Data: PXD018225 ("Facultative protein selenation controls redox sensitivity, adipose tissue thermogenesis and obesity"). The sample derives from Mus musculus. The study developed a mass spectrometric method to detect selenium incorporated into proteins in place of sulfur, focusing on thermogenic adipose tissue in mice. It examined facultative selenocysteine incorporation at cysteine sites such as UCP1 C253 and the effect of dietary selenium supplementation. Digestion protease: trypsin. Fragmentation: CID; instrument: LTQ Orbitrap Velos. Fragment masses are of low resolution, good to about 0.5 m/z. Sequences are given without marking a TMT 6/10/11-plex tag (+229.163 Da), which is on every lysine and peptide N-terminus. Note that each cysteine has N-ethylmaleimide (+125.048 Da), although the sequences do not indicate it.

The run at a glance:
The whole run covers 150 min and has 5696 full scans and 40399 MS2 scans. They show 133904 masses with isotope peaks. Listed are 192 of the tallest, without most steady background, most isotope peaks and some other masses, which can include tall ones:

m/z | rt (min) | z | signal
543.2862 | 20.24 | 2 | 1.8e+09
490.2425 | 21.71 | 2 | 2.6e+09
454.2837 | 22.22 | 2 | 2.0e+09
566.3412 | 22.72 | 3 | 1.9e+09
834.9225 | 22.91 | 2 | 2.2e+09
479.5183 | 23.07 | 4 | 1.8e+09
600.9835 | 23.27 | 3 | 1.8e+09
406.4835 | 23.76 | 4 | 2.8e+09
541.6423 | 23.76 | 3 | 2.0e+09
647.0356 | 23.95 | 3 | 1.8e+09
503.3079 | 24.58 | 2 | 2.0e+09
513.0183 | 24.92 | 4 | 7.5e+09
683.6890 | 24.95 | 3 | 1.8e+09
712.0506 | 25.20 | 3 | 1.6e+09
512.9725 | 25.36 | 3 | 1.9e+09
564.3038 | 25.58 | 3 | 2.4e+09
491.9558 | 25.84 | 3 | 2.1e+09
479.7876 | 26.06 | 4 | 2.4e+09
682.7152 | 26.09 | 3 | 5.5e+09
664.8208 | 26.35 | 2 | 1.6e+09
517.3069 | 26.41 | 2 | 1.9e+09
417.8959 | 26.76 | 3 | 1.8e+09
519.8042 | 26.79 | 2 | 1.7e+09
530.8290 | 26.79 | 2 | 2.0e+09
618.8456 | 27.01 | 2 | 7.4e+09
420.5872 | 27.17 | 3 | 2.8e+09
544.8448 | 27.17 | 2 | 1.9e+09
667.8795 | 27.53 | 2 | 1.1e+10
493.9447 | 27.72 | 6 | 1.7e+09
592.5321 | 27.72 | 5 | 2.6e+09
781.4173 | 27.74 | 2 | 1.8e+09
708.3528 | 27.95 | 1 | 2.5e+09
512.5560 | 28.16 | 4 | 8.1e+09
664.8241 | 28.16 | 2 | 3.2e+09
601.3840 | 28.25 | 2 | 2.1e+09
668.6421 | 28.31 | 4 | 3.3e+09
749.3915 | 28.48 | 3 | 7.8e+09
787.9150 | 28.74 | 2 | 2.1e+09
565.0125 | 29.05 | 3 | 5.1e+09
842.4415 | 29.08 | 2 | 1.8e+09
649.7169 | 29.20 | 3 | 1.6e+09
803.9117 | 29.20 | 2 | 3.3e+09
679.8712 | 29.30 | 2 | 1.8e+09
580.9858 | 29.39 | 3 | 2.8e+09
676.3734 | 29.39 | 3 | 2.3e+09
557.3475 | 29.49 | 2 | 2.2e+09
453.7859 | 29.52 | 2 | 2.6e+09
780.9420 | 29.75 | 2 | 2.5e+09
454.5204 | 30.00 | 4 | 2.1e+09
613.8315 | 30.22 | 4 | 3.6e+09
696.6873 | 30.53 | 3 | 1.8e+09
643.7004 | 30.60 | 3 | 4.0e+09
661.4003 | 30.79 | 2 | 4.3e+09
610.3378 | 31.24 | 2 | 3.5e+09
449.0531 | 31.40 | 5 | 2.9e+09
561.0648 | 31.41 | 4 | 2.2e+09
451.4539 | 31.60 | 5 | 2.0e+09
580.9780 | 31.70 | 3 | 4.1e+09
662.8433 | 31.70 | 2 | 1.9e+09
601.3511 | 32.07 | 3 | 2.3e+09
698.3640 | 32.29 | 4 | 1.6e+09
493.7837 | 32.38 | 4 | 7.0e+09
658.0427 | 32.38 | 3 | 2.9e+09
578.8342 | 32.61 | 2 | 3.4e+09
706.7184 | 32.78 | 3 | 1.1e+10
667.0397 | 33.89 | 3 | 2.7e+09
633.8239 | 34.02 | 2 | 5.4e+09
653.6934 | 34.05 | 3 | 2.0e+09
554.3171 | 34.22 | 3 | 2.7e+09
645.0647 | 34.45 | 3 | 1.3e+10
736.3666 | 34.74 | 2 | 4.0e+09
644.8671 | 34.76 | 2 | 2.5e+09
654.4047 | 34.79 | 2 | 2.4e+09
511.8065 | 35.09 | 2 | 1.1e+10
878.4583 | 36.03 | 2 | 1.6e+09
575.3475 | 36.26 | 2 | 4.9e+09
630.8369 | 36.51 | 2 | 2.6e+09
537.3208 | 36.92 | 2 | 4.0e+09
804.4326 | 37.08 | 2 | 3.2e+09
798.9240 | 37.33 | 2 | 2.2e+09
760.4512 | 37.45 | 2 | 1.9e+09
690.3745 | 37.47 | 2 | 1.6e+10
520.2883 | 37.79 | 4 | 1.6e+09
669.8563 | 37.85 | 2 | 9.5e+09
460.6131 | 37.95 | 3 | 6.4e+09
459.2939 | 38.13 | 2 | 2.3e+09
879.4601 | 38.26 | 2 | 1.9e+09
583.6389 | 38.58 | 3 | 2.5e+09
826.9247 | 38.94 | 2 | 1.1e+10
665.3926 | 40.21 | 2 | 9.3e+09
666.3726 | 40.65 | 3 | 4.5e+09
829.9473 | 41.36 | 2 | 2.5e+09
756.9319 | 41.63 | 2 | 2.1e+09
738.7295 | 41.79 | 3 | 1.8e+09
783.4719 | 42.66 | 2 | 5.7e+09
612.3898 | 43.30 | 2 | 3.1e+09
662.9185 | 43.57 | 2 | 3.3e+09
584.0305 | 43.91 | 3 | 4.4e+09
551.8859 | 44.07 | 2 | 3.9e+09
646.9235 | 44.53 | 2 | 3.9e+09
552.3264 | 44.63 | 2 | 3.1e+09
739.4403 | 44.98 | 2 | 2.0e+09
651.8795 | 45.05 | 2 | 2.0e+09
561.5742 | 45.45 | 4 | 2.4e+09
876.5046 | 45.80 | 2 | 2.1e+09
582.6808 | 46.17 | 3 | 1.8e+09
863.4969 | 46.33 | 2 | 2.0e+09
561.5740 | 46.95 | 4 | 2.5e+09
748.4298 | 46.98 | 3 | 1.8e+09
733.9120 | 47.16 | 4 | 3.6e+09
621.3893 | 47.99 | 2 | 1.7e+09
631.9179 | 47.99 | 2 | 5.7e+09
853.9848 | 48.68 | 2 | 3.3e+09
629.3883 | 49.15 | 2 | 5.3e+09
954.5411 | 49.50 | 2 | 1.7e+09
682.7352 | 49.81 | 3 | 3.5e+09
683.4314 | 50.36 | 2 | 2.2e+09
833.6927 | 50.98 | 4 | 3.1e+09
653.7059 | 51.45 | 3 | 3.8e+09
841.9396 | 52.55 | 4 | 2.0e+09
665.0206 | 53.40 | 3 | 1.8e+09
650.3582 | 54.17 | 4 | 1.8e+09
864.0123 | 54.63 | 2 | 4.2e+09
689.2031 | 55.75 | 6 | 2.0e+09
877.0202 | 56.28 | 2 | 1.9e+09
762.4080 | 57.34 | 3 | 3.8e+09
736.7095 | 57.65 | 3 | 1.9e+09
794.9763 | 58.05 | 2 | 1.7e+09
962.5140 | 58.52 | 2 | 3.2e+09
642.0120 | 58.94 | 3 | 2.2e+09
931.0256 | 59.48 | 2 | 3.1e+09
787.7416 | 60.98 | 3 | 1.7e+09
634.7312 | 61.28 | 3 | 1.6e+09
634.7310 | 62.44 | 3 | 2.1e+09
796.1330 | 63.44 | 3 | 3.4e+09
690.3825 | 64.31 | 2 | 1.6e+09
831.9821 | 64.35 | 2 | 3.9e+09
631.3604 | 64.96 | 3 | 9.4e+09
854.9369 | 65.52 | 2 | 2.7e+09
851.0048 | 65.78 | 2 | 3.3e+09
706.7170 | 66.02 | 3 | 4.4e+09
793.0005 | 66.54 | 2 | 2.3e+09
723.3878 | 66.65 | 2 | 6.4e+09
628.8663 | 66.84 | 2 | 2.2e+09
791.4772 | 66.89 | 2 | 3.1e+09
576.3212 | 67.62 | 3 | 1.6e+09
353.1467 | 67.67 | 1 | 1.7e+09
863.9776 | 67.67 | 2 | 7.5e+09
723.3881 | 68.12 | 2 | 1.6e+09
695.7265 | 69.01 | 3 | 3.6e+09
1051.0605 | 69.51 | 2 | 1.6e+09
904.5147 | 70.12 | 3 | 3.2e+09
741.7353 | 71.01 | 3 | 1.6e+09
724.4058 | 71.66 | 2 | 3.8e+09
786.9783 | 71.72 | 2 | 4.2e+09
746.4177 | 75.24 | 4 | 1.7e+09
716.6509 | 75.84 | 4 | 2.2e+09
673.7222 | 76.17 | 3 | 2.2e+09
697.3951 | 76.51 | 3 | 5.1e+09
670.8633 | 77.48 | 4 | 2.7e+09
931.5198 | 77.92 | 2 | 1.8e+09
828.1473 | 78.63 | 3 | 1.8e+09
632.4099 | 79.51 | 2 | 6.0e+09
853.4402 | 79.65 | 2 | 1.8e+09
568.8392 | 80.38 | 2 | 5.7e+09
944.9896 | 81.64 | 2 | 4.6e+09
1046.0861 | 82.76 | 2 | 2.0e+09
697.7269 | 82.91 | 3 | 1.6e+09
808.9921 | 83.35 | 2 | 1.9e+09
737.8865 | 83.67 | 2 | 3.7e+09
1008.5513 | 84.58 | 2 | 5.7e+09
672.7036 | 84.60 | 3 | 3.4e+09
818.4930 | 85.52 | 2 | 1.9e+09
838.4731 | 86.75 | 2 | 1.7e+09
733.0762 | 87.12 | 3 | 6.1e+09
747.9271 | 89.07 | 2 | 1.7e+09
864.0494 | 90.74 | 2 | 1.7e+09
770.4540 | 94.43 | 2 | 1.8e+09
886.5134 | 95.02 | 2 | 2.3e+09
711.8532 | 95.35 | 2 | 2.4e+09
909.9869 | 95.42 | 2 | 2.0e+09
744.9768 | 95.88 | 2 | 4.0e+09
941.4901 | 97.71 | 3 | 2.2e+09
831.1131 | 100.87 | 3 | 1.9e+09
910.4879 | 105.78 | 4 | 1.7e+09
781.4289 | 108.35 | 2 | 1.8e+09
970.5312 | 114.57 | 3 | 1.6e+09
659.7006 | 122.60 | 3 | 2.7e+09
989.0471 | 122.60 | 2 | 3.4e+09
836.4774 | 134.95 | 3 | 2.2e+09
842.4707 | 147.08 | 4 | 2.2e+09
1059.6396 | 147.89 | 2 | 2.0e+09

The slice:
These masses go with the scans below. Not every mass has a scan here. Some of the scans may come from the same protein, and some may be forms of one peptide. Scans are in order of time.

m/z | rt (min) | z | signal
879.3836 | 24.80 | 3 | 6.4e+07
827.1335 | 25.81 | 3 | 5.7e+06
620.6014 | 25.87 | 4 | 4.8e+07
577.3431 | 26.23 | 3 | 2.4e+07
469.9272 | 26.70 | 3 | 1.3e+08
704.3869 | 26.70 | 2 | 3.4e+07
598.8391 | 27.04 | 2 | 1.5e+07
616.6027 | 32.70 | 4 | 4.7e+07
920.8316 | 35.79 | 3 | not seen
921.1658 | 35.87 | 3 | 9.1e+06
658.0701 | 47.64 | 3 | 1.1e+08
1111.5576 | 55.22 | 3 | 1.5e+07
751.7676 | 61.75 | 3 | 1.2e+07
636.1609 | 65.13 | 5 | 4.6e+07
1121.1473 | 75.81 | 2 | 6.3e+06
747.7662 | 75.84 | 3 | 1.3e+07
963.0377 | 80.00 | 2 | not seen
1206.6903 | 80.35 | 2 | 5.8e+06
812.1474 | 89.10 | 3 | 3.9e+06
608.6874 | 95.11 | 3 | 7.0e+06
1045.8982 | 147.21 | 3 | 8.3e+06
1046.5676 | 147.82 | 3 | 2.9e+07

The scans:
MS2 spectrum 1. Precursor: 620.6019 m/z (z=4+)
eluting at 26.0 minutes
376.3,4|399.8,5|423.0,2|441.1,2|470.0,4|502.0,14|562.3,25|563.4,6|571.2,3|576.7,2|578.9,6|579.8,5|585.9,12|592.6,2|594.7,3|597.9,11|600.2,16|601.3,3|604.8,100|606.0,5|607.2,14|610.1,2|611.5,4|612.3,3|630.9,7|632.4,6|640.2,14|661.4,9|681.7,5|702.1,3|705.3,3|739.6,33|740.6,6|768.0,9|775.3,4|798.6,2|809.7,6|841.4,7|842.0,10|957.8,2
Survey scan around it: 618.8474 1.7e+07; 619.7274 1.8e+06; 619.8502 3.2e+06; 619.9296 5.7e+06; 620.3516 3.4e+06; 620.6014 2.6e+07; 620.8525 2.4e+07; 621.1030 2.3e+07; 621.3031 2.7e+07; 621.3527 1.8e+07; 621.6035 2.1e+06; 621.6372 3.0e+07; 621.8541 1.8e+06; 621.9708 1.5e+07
Plausible peptides:
  QKEGPPPAVDGM[+15.9949]HVWK (99%)
Peak assignments:
  376.3 y1+
  562.3 y2+
  661.4 y3+
  798.6 y4+
  502.0 y6++
  632.4 b8++
  739.6 b10++
  768.0 b11++
  607.2 b13+++
  640.2 b14+++
  600.2 y8-H2O++ or y8-NH3++
  563.4 y2+ 13C

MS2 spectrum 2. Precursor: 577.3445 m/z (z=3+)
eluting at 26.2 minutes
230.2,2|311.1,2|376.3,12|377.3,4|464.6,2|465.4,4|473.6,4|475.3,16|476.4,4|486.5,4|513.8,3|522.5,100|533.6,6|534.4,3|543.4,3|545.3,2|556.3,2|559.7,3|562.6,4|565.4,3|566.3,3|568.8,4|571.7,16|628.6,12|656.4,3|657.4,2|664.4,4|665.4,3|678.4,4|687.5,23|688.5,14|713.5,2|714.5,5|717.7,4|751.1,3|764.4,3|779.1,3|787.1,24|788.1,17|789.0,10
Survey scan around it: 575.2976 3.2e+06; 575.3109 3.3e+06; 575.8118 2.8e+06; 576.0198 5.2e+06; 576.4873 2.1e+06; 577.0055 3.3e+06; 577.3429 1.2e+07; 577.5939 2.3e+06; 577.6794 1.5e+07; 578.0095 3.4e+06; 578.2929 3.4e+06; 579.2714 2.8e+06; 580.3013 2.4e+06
Plausible peptides:
  GRWQGNDIVVK (90%)
Peak assignments:
  376.3 y1+
  475.3 y2+
  687.5 y4+
  522.5 b7++
  628.6 b9++
  556.3 y3-H2O+
  571.7 precursor-H2O+++
  377.3 y1+ 13C
  476.4 y2+ 13C
  688.5 y4+ 13C

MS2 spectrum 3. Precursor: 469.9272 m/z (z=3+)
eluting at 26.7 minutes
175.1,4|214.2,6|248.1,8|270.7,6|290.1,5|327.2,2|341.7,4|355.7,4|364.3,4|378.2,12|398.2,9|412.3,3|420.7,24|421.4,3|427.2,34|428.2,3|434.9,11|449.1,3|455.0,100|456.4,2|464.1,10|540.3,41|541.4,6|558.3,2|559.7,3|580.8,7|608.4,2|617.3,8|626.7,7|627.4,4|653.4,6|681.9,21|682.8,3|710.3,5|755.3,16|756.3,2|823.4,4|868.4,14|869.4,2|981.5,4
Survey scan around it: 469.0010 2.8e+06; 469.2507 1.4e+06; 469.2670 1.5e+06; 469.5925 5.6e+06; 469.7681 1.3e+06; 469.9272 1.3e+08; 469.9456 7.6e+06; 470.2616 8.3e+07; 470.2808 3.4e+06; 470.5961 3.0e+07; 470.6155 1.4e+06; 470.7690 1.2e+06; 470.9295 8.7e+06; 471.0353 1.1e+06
Plausible peptides:
  CPSIILHDR (99%)
Peak assignments:
  175.1 y1+
  290.1 y2+
  427.2 y3+
  214.2 y3++
  540.3 y4+
  270.7 y4++
  653.4 y5+
  327.2 y5++
  755.3 b4+
  378.2 b4++
  868.4 b5+
  434.9 b5++
  981.5 b6+
  617.3 b8++
  608.4 b8-H2O++
  464.1 precursor-H2O+++
  428.2 y3+ 13C
  541.4 y4+ 13C
  756.3 b4+ 13C
  869.4 b5+ 13C

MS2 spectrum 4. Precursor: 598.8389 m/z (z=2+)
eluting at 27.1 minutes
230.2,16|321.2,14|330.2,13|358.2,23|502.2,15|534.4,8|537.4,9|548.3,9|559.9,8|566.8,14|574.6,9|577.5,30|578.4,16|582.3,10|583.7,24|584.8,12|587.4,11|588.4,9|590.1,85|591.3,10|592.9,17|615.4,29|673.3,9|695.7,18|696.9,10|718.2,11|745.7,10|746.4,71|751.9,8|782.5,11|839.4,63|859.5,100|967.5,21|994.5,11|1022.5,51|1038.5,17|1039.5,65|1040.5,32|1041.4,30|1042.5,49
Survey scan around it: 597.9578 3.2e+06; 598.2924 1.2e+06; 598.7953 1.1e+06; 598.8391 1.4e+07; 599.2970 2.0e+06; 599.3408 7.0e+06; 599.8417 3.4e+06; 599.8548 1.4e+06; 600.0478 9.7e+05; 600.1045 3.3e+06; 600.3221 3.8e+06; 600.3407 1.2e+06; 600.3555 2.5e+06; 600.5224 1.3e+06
Plausible peptides:
  QGSLMLYR (99%)
Peak assignments:
  582.3 y4+
  782.5 y6+
  839.4 y7+
  358.2 b1+
  502.2 b3+
  615.4 b4+
  746.4 b5+
  859.5 b6+
  1022.5 b7+
  321.2 y2-NH3+
  330.2 a1+
  587.4 a4+
  994.5 a7+
  590.1 precursor-H2O++

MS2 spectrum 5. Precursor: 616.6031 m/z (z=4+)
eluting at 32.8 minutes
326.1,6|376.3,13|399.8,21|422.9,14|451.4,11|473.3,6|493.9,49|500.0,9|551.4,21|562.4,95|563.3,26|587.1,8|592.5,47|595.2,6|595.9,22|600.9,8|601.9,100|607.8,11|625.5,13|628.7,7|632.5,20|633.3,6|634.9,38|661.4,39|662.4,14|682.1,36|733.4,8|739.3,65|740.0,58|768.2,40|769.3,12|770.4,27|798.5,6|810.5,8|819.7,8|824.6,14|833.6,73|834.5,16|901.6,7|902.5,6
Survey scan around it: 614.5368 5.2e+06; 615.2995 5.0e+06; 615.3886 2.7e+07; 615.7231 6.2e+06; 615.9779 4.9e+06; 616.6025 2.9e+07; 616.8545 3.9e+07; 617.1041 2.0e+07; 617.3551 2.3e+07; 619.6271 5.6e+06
Relative to scan 1, this peptide measures about 16.00 Da lighter. The peaks in common include scan 1's b8++, b10++, b11++, y1+, y2+, y3+ and y4+. Shifted by that mass, divided by the ion's charge: that scan's b13+++ to 601.9, b14+++ to 634.9, y6++ to 493.9.
Plausible peptides:
  QKEGPPPAVDGMHVWK (99%)
Peak assignments:
  376.3 y1+
  562.4 y2+
  661.4 y3+
  798.5 y4+
  399.8 y4++
  493.9 y6++
  551.4 y7++
  600.9 y8++
  733.4 y11++
  810.5 y13++
  422.9 b3++
  901.6 b4+
  451.4 b4++
  500.0 b5++
  632.5 b8++
  682.1 b9++
  739.3 b10++
  768.2 b11++
  833.6 b12++
  601.9 b13+++
  634.9 b14+++
  824.6 b12-H2O++
  563.3 y2+ 13C
  662.4 y3+ 13C

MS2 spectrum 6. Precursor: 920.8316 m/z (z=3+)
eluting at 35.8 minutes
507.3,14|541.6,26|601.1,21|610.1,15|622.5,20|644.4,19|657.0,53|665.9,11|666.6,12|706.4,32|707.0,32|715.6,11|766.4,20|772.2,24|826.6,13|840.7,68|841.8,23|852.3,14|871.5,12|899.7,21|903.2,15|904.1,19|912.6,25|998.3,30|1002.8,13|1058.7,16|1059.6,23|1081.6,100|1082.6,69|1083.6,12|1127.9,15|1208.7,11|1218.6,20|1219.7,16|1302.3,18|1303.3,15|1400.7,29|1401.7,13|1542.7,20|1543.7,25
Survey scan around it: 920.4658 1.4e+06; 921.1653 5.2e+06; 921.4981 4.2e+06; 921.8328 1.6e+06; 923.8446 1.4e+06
Plausible peptides:
  VQGHDYEAGGSVIHPLNLHMK (99%)
Peak assignments:
  507.3 y2+
  644.4 y3+
  871.5 y5+
  1081.6 y7+
  1218.6 y8+
  610.1 y8++
  666.6 y9++
  852.3 y14++
  998.3 y16++
  766.4 b5+
  622.5 b10++
  715.6 b12++
  1542.7 b13+
  772.2 b13++
  840.7 b14++
  1002.8 b17++
  1127.9 b19++
  657.0 b11-H2O++
  665.9 b11++ or y16+++
  706.4 b18+++ or b12-H2O++
  1082.6 y7+ 13C
  1219.7 y8+ 13C

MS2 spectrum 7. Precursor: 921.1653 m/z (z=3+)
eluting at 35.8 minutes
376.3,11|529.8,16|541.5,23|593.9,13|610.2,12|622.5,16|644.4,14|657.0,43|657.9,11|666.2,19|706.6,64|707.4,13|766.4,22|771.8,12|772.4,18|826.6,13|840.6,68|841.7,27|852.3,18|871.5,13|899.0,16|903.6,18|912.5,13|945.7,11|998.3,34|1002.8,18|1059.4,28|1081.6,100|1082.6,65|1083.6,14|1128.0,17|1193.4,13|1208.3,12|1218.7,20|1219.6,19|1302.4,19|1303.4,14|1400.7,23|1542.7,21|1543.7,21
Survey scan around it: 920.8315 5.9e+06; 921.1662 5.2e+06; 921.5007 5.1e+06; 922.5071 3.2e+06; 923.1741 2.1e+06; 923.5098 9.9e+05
Plausible peptides:
  VQGHDYEAGGSVIHPLNLHMK via the M+1 peak (99%)
Peak assignments:
  376.3 y1+
  644.4 y3+
  871.5 y5+
  1081.6 y7+
  541.5 y7++
  1218.7 y8+
  852.3 y14++
  998.3 y16++
  766.4 b5+
  529.8 b7++
  593.9 b9++
  622.5 b10++
  1542.7 b13+
  771.8 b13++
  840.6 b14++
  945.7 b16++
  1002.8 b17++
  1059.4 b18++
  1128.0 b19++
  1193.4 b20++
  912.5 b6-NH3+
  657.0 b11-H2O++
  706.6 b18+++ or b12-H2O++
  1082.6 y7+ 13C
  1219.6 y8+ 13C
  1543.7 b13+ 13C

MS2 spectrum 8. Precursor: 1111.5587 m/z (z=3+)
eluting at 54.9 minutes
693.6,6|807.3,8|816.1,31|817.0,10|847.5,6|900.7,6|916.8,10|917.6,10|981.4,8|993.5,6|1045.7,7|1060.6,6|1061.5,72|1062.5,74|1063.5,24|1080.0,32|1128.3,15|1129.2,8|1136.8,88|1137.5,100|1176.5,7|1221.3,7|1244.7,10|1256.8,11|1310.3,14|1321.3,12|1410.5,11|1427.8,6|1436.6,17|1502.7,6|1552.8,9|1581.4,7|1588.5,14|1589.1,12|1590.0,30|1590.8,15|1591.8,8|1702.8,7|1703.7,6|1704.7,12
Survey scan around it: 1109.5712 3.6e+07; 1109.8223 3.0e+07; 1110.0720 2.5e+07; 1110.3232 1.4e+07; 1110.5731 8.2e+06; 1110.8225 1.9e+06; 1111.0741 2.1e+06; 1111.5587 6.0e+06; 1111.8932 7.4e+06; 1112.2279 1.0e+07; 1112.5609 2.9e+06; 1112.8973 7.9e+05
Plausible peptides:
  GEVAEMFSYEESNPKDPAAETESK (90%)
Peak assignments:
  693.6 y4+
  1061.5 y8+
  1176.5 y9+
  816.1 y11++
  981.4 y14++
  1045.7 y15++
  993.5 b7+
  1588.5 b12+
  1702.8 b13+
  900.7 b14++
  1136.8 b16++
  1062.5 b8-H2O+
  916.8 y13++ or y20+++
  1063.5 b8-H2O+ 13C
  1703.7 b13+ 13C

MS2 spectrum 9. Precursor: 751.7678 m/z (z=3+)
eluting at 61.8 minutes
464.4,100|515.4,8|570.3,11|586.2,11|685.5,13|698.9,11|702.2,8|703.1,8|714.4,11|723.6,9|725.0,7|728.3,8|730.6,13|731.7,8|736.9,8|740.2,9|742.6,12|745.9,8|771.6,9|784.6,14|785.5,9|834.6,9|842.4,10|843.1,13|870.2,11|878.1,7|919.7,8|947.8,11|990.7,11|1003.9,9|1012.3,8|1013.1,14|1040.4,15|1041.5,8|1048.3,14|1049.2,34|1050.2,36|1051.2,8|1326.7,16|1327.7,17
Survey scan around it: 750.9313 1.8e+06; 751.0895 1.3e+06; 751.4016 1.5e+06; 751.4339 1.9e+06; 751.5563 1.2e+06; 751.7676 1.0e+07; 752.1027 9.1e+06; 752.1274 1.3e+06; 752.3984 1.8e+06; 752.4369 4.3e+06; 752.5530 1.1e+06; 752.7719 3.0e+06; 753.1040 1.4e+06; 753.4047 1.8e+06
Plausible peptides:
  SVVAVVCAAGDKPIGAGR (99%)
Peak assignments:
  570.3 y6+
  464.4 y7++
  834.6 y14++
  870.2 y15++
  919.7 y16++
  515.4 b3+
  685.5 b5+
  784.6 b6+
  1326.7 b11+
  842.4 b12++
  947.8 b14++
  1040.4 b17++
  586.2 b4+ or y10++
  745.9 precursor-H2O+++
  785.5 b6+ 13C

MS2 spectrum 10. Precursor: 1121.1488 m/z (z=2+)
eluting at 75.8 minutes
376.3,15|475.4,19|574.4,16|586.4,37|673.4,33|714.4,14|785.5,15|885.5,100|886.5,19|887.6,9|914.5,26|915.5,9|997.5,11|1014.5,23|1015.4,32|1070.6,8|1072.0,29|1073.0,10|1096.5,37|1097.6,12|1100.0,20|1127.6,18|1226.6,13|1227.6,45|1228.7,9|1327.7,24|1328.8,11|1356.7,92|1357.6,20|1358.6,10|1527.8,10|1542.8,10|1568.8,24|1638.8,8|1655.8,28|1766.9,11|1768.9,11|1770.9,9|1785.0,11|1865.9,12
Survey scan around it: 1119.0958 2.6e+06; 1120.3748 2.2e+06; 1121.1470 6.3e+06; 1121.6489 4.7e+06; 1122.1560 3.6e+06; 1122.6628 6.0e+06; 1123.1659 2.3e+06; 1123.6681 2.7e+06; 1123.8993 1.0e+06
Plausible peptides:
  QLDQAETVLEPDVVVK (99%)
Peak assignments:
  376.3 y1+
  475.4 y2+
  574.4 y3+
  673.4 y4+
  885.5 y6+
  1014.5 y7+
  1127.6 y8+
  1226.6 y9+
  1327.7 y10+
  1527.8 y12+
  1655.8 y13+
  1770.9 y14+
  586.4 b3+
  714.4 b4+
  785.5 b5+
  914.5 b6+
  1015.4 b7+
  1227.6 b9+
  1356.7 b10+
  1568.8 b12+
  1766.9 b14+
  1865.9 b15+
  1638.8 y13-NH3+
  1096.5 b8-H2O+
  997.5 b7-H2O+ or y7-NH3+
  915.5 b6+ 13C
  1228.7 b9+ 13C
  1328.8 y10+ 13C
  1357.6 b10+ 13C

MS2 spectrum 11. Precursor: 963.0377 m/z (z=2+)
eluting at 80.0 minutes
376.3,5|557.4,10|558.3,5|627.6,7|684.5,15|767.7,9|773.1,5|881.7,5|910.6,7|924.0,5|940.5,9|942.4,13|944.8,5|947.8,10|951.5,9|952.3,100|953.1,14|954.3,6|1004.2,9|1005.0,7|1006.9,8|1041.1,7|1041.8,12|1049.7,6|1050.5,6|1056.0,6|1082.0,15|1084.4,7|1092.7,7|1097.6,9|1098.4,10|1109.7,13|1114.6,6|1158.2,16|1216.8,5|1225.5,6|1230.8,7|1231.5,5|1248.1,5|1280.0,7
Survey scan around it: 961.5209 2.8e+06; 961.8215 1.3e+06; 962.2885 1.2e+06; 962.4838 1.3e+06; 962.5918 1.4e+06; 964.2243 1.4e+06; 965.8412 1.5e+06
Plausible peptides: no confident match

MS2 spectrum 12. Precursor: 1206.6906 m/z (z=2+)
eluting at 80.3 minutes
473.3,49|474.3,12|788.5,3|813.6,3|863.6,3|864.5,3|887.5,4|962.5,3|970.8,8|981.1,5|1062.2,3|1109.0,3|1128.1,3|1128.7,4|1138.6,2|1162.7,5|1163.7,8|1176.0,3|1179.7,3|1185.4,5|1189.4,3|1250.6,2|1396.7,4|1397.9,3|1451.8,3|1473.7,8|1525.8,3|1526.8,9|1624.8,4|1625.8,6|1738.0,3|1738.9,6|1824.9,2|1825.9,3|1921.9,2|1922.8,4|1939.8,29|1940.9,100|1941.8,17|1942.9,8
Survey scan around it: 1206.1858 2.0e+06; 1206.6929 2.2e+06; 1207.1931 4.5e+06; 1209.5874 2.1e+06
Plausible peptides:
  FKEVAEAYEVLSDPK (99%)
Peak assignments:
  473.3 y2+
  788.5 y5+
  887.5 y6+
  1179.7 y8+
  1250.6 y9+
  863.6 b3+
  962.5 b4+
  1162.7 b6+
  1396.7 b8+
  1525.8 b9+
  1624.8 b10+
  1738.0 b11+
  1824.9 b12+
  1939.8 b13+
  1921.9 b13-H2O+
  474.3 y2+ 13C
  1397.9 b8+ 13C
  1825.9 b12+ 13C

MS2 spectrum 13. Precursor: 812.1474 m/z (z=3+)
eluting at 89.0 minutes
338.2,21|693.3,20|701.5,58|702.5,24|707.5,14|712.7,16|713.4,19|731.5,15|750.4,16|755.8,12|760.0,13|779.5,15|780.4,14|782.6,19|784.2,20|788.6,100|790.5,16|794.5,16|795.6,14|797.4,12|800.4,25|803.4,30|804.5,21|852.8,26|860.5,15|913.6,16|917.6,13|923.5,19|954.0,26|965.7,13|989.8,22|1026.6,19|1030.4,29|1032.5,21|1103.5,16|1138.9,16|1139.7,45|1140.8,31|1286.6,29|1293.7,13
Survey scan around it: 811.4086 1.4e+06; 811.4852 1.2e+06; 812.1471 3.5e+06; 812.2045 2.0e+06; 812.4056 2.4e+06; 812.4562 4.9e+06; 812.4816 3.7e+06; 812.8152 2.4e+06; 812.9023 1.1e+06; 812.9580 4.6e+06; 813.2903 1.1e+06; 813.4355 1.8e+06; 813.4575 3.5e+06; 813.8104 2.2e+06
Plausible peptides:
  AGVLFAEDQAKDLLEK (95%)
Peak assignments:
  731.5 y4+
  701.5 y8++
  989.8 y13++
  788.6 b6+
  917.6 b7+
  1032.5 b8+
  852.8 b12++
  965.7 b14++
  713.4 y4-H2O+
  1030.4 b15++ or y14-H2O++

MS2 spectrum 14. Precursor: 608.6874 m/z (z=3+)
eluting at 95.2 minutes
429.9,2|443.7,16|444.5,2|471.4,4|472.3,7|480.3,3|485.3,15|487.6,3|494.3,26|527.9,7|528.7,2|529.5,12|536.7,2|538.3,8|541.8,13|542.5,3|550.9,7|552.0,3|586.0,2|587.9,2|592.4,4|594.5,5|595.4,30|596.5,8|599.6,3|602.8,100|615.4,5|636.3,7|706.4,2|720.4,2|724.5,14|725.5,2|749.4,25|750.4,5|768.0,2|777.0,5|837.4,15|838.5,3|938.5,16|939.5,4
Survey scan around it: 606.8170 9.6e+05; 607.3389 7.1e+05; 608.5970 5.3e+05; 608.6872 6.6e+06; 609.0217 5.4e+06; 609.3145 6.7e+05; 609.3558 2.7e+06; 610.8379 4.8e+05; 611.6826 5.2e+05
Plausible peptides:
  GMAFLHTLEPLIPR (99%)
Peak assignments:
  595.4 y5+
  724.5 y6+
  837.4 y7+
  938.5 y8+
  538.3 y9++
  636.3 b4+
  749.4 b5+
  443.7 b6++
  494.3 b7++
  550.9 b8++
  615.4 b9++
  720.4 b11++
  777.0 b12++
  480.3 y4-H2O+
  529.5 y9-H2O++
  485.3 b7-H2O++
  541.8 b8-H2O++
  602.8 precursor-H2O+++
  596.5 y5+ 13C
  725.5 y6+ 13C
  750.4 b5+ 13C
  838.5 y7+ 13C
  939.5 y8+ 13C

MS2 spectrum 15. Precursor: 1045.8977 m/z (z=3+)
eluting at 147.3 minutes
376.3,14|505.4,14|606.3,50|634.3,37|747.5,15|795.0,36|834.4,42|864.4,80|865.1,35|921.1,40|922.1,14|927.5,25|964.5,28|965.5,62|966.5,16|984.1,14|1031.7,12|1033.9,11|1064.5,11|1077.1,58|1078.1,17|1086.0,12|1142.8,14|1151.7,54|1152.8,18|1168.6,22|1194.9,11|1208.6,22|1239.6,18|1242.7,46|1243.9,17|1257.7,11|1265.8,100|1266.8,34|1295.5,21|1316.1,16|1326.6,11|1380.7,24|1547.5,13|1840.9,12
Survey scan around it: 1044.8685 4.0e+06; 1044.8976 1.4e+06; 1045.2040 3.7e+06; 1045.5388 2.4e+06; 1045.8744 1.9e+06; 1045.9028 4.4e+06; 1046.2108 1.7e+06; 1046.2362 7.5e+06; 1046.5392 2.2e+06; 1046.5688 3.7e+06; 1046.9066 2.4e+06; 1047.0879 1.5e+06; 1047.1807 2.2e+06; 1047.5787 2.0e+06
Plausible peptides:
  IVCSGLLQASSSNLISGSVMSIEEK (99%)
Peak assignments:
  376.3 y1+
  505.4 y2+
  634.3 y3+
  747.5 y4+
  834.4 y5+
  965.5 y6+
  1064.5 y7+
  1208.6 y9+
  1295.5 y10+
  927.5 b6+
  1168.6 b8+
  1239.6 b9+
  1326.6 b10+
  864.4 b14++
  1840.9 b15+
  921.1 b15++
  964.5 b16++
  1086.0 b19++
  1194.9 b21++
  1316.1 b23++
  1380.7 b24++
  984.1 b17-H2O++
  1077.1 b19-H2O++
  1142.8 b20-H2O++
  1242.7 b22-H2O++
  1151.7 b20++ or y8+
  966.5 y6+ 13C

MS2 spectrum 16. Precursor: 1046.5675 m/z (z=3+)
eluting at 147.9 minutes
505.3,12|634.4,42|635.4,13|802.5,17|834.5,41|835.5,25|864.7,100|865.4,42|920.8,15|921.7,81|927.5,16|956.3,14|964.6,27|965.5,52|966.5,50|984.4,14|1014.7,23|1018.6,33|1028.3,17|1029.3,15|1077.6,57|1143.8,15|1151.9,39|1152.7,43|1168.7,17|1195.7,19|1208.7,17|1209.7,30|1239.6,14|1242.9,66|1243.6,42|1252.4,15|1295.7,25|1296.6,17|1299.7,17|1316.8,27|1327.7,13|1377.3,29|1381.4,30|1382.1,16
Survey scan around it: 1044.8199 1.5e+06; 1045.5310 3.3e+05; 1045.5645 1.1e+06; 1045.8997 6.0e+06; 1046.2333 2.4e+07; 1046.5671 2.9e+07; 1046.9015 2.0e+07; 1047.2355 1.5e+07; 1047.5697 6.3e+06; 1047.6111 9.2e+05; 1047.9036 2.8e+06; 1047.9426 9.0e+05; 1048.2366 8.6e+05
Plausible peptides:
  IVCSGLLQASSSNLISGSVMSIEEK via the M+2 peak (80%)
  IVCSGLLQASSSN[+0.9840]LISGSVMSIEEK via the M+1 peak (5%)
The extra dalton could be deamidation or an isotope peak.
Peak assignments, assuming the first:
  505.3 y2+
  634.4 y3+
  834.5 y5+
  965.5 y6+
  1208.7 y9+
  1295.7 y10+
  927.5 b6+
  1168.7 b8+
  1239.6 b9+
  864.7 b14++
  964.6 b16++
  1151.9 b20++
  1242.9 b22-H2O++
  984.4 y17++ or b17-H2O++
  635.4 y3+ 13C
  835.5 y5+ 13C
  1296.6 y10+ 13C

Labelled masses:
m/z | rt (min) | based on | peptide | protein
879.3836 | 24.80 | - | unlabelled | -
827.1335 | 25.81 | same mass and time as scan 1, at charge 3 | QKEGPPPAVDGM[+15.9949]HVWK | Pcyox1
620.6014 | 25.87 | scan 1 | QKEGPPPAVDGM[+15.9949]HVWK | Pcyox1
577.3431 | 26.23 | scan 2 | GRWQGNDIVVK | Ilk
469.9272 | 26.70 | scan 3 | CPSIILHDR | Pcyox1
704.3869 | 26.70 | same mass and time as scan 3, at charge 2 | CPSIILHDR | Pcyox1
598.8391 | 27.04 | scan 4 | QGSLMLYR | Pop1
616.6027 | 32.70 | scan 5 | QKEGPPPAVDGMHVWK | Pcyox1
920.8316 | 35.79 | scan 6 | VQGHDYEAGGSVIHPLNLHMK | Pcyox1
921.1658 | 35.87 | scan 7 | VQGHDYEAGGSVIHPLNLHMK via the M+1 peak | Pcyox1
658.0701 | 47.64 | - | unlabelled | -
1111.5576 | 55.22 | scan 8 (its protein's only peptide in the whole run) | GEVAEMFSYEESNPKDPAAETESK | Hm13 (rests on one peptide)
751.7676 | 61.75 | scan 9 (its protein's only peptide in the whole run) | SVVAVVCAAGDKPIGAGR | Vegfa (rests on one peptide)
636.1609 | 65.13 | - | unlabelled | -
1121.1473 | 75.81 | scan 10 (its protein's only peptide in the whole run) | QLDQAETVLEPDVVVK | Selenos (rests on one peptide)
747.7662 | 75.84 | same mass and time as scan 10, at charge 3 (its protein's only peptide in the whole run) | QLDQAETVLEPDVVVK | Selenos (rests on one peptide)
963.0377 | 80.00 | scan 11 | unlabelled | -
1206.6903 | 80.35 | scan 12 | FKEVAEAYEVLSDPK | Dnajb4
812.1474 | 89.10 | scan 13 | AGVLFAEDQAKDLLEK | Pop1
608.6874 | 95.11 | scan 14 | GMAFLHTLEPLIPR | Ilk
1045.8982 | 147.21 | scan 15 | IVCSGLLQASSSNLISGSVMSIEEK | Pcyox1
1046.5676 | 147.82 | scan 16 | IVCSGLLQASSSNLISGSVMSIEEK via the M+2 peak (uncertain) | Pcyox1

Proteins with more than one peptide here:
- Scans 1, 3, 5, 6, 7, 15 and 16: 4 peptides of Prenylcysteine oxidase 1 (Pcyox1, Q9CQF9). These scans cover residues 80-100, 256-280, 391-406 and 445-453 of its 505 residues.
- Scans 2 and 14: 2 peptides of Scaffold protein ILK (Ilk, O55222). These scans cover residues 210-220 and 304-317 of its 452 residues.
- Scans 4 and 13: 2 peptides of Processing of 1, ribonuclease P/MRP family, (S. cerevisiae) (Pop1, Q8K205). These scans cover residues 289-296 and 698-713 of its 1045 residues.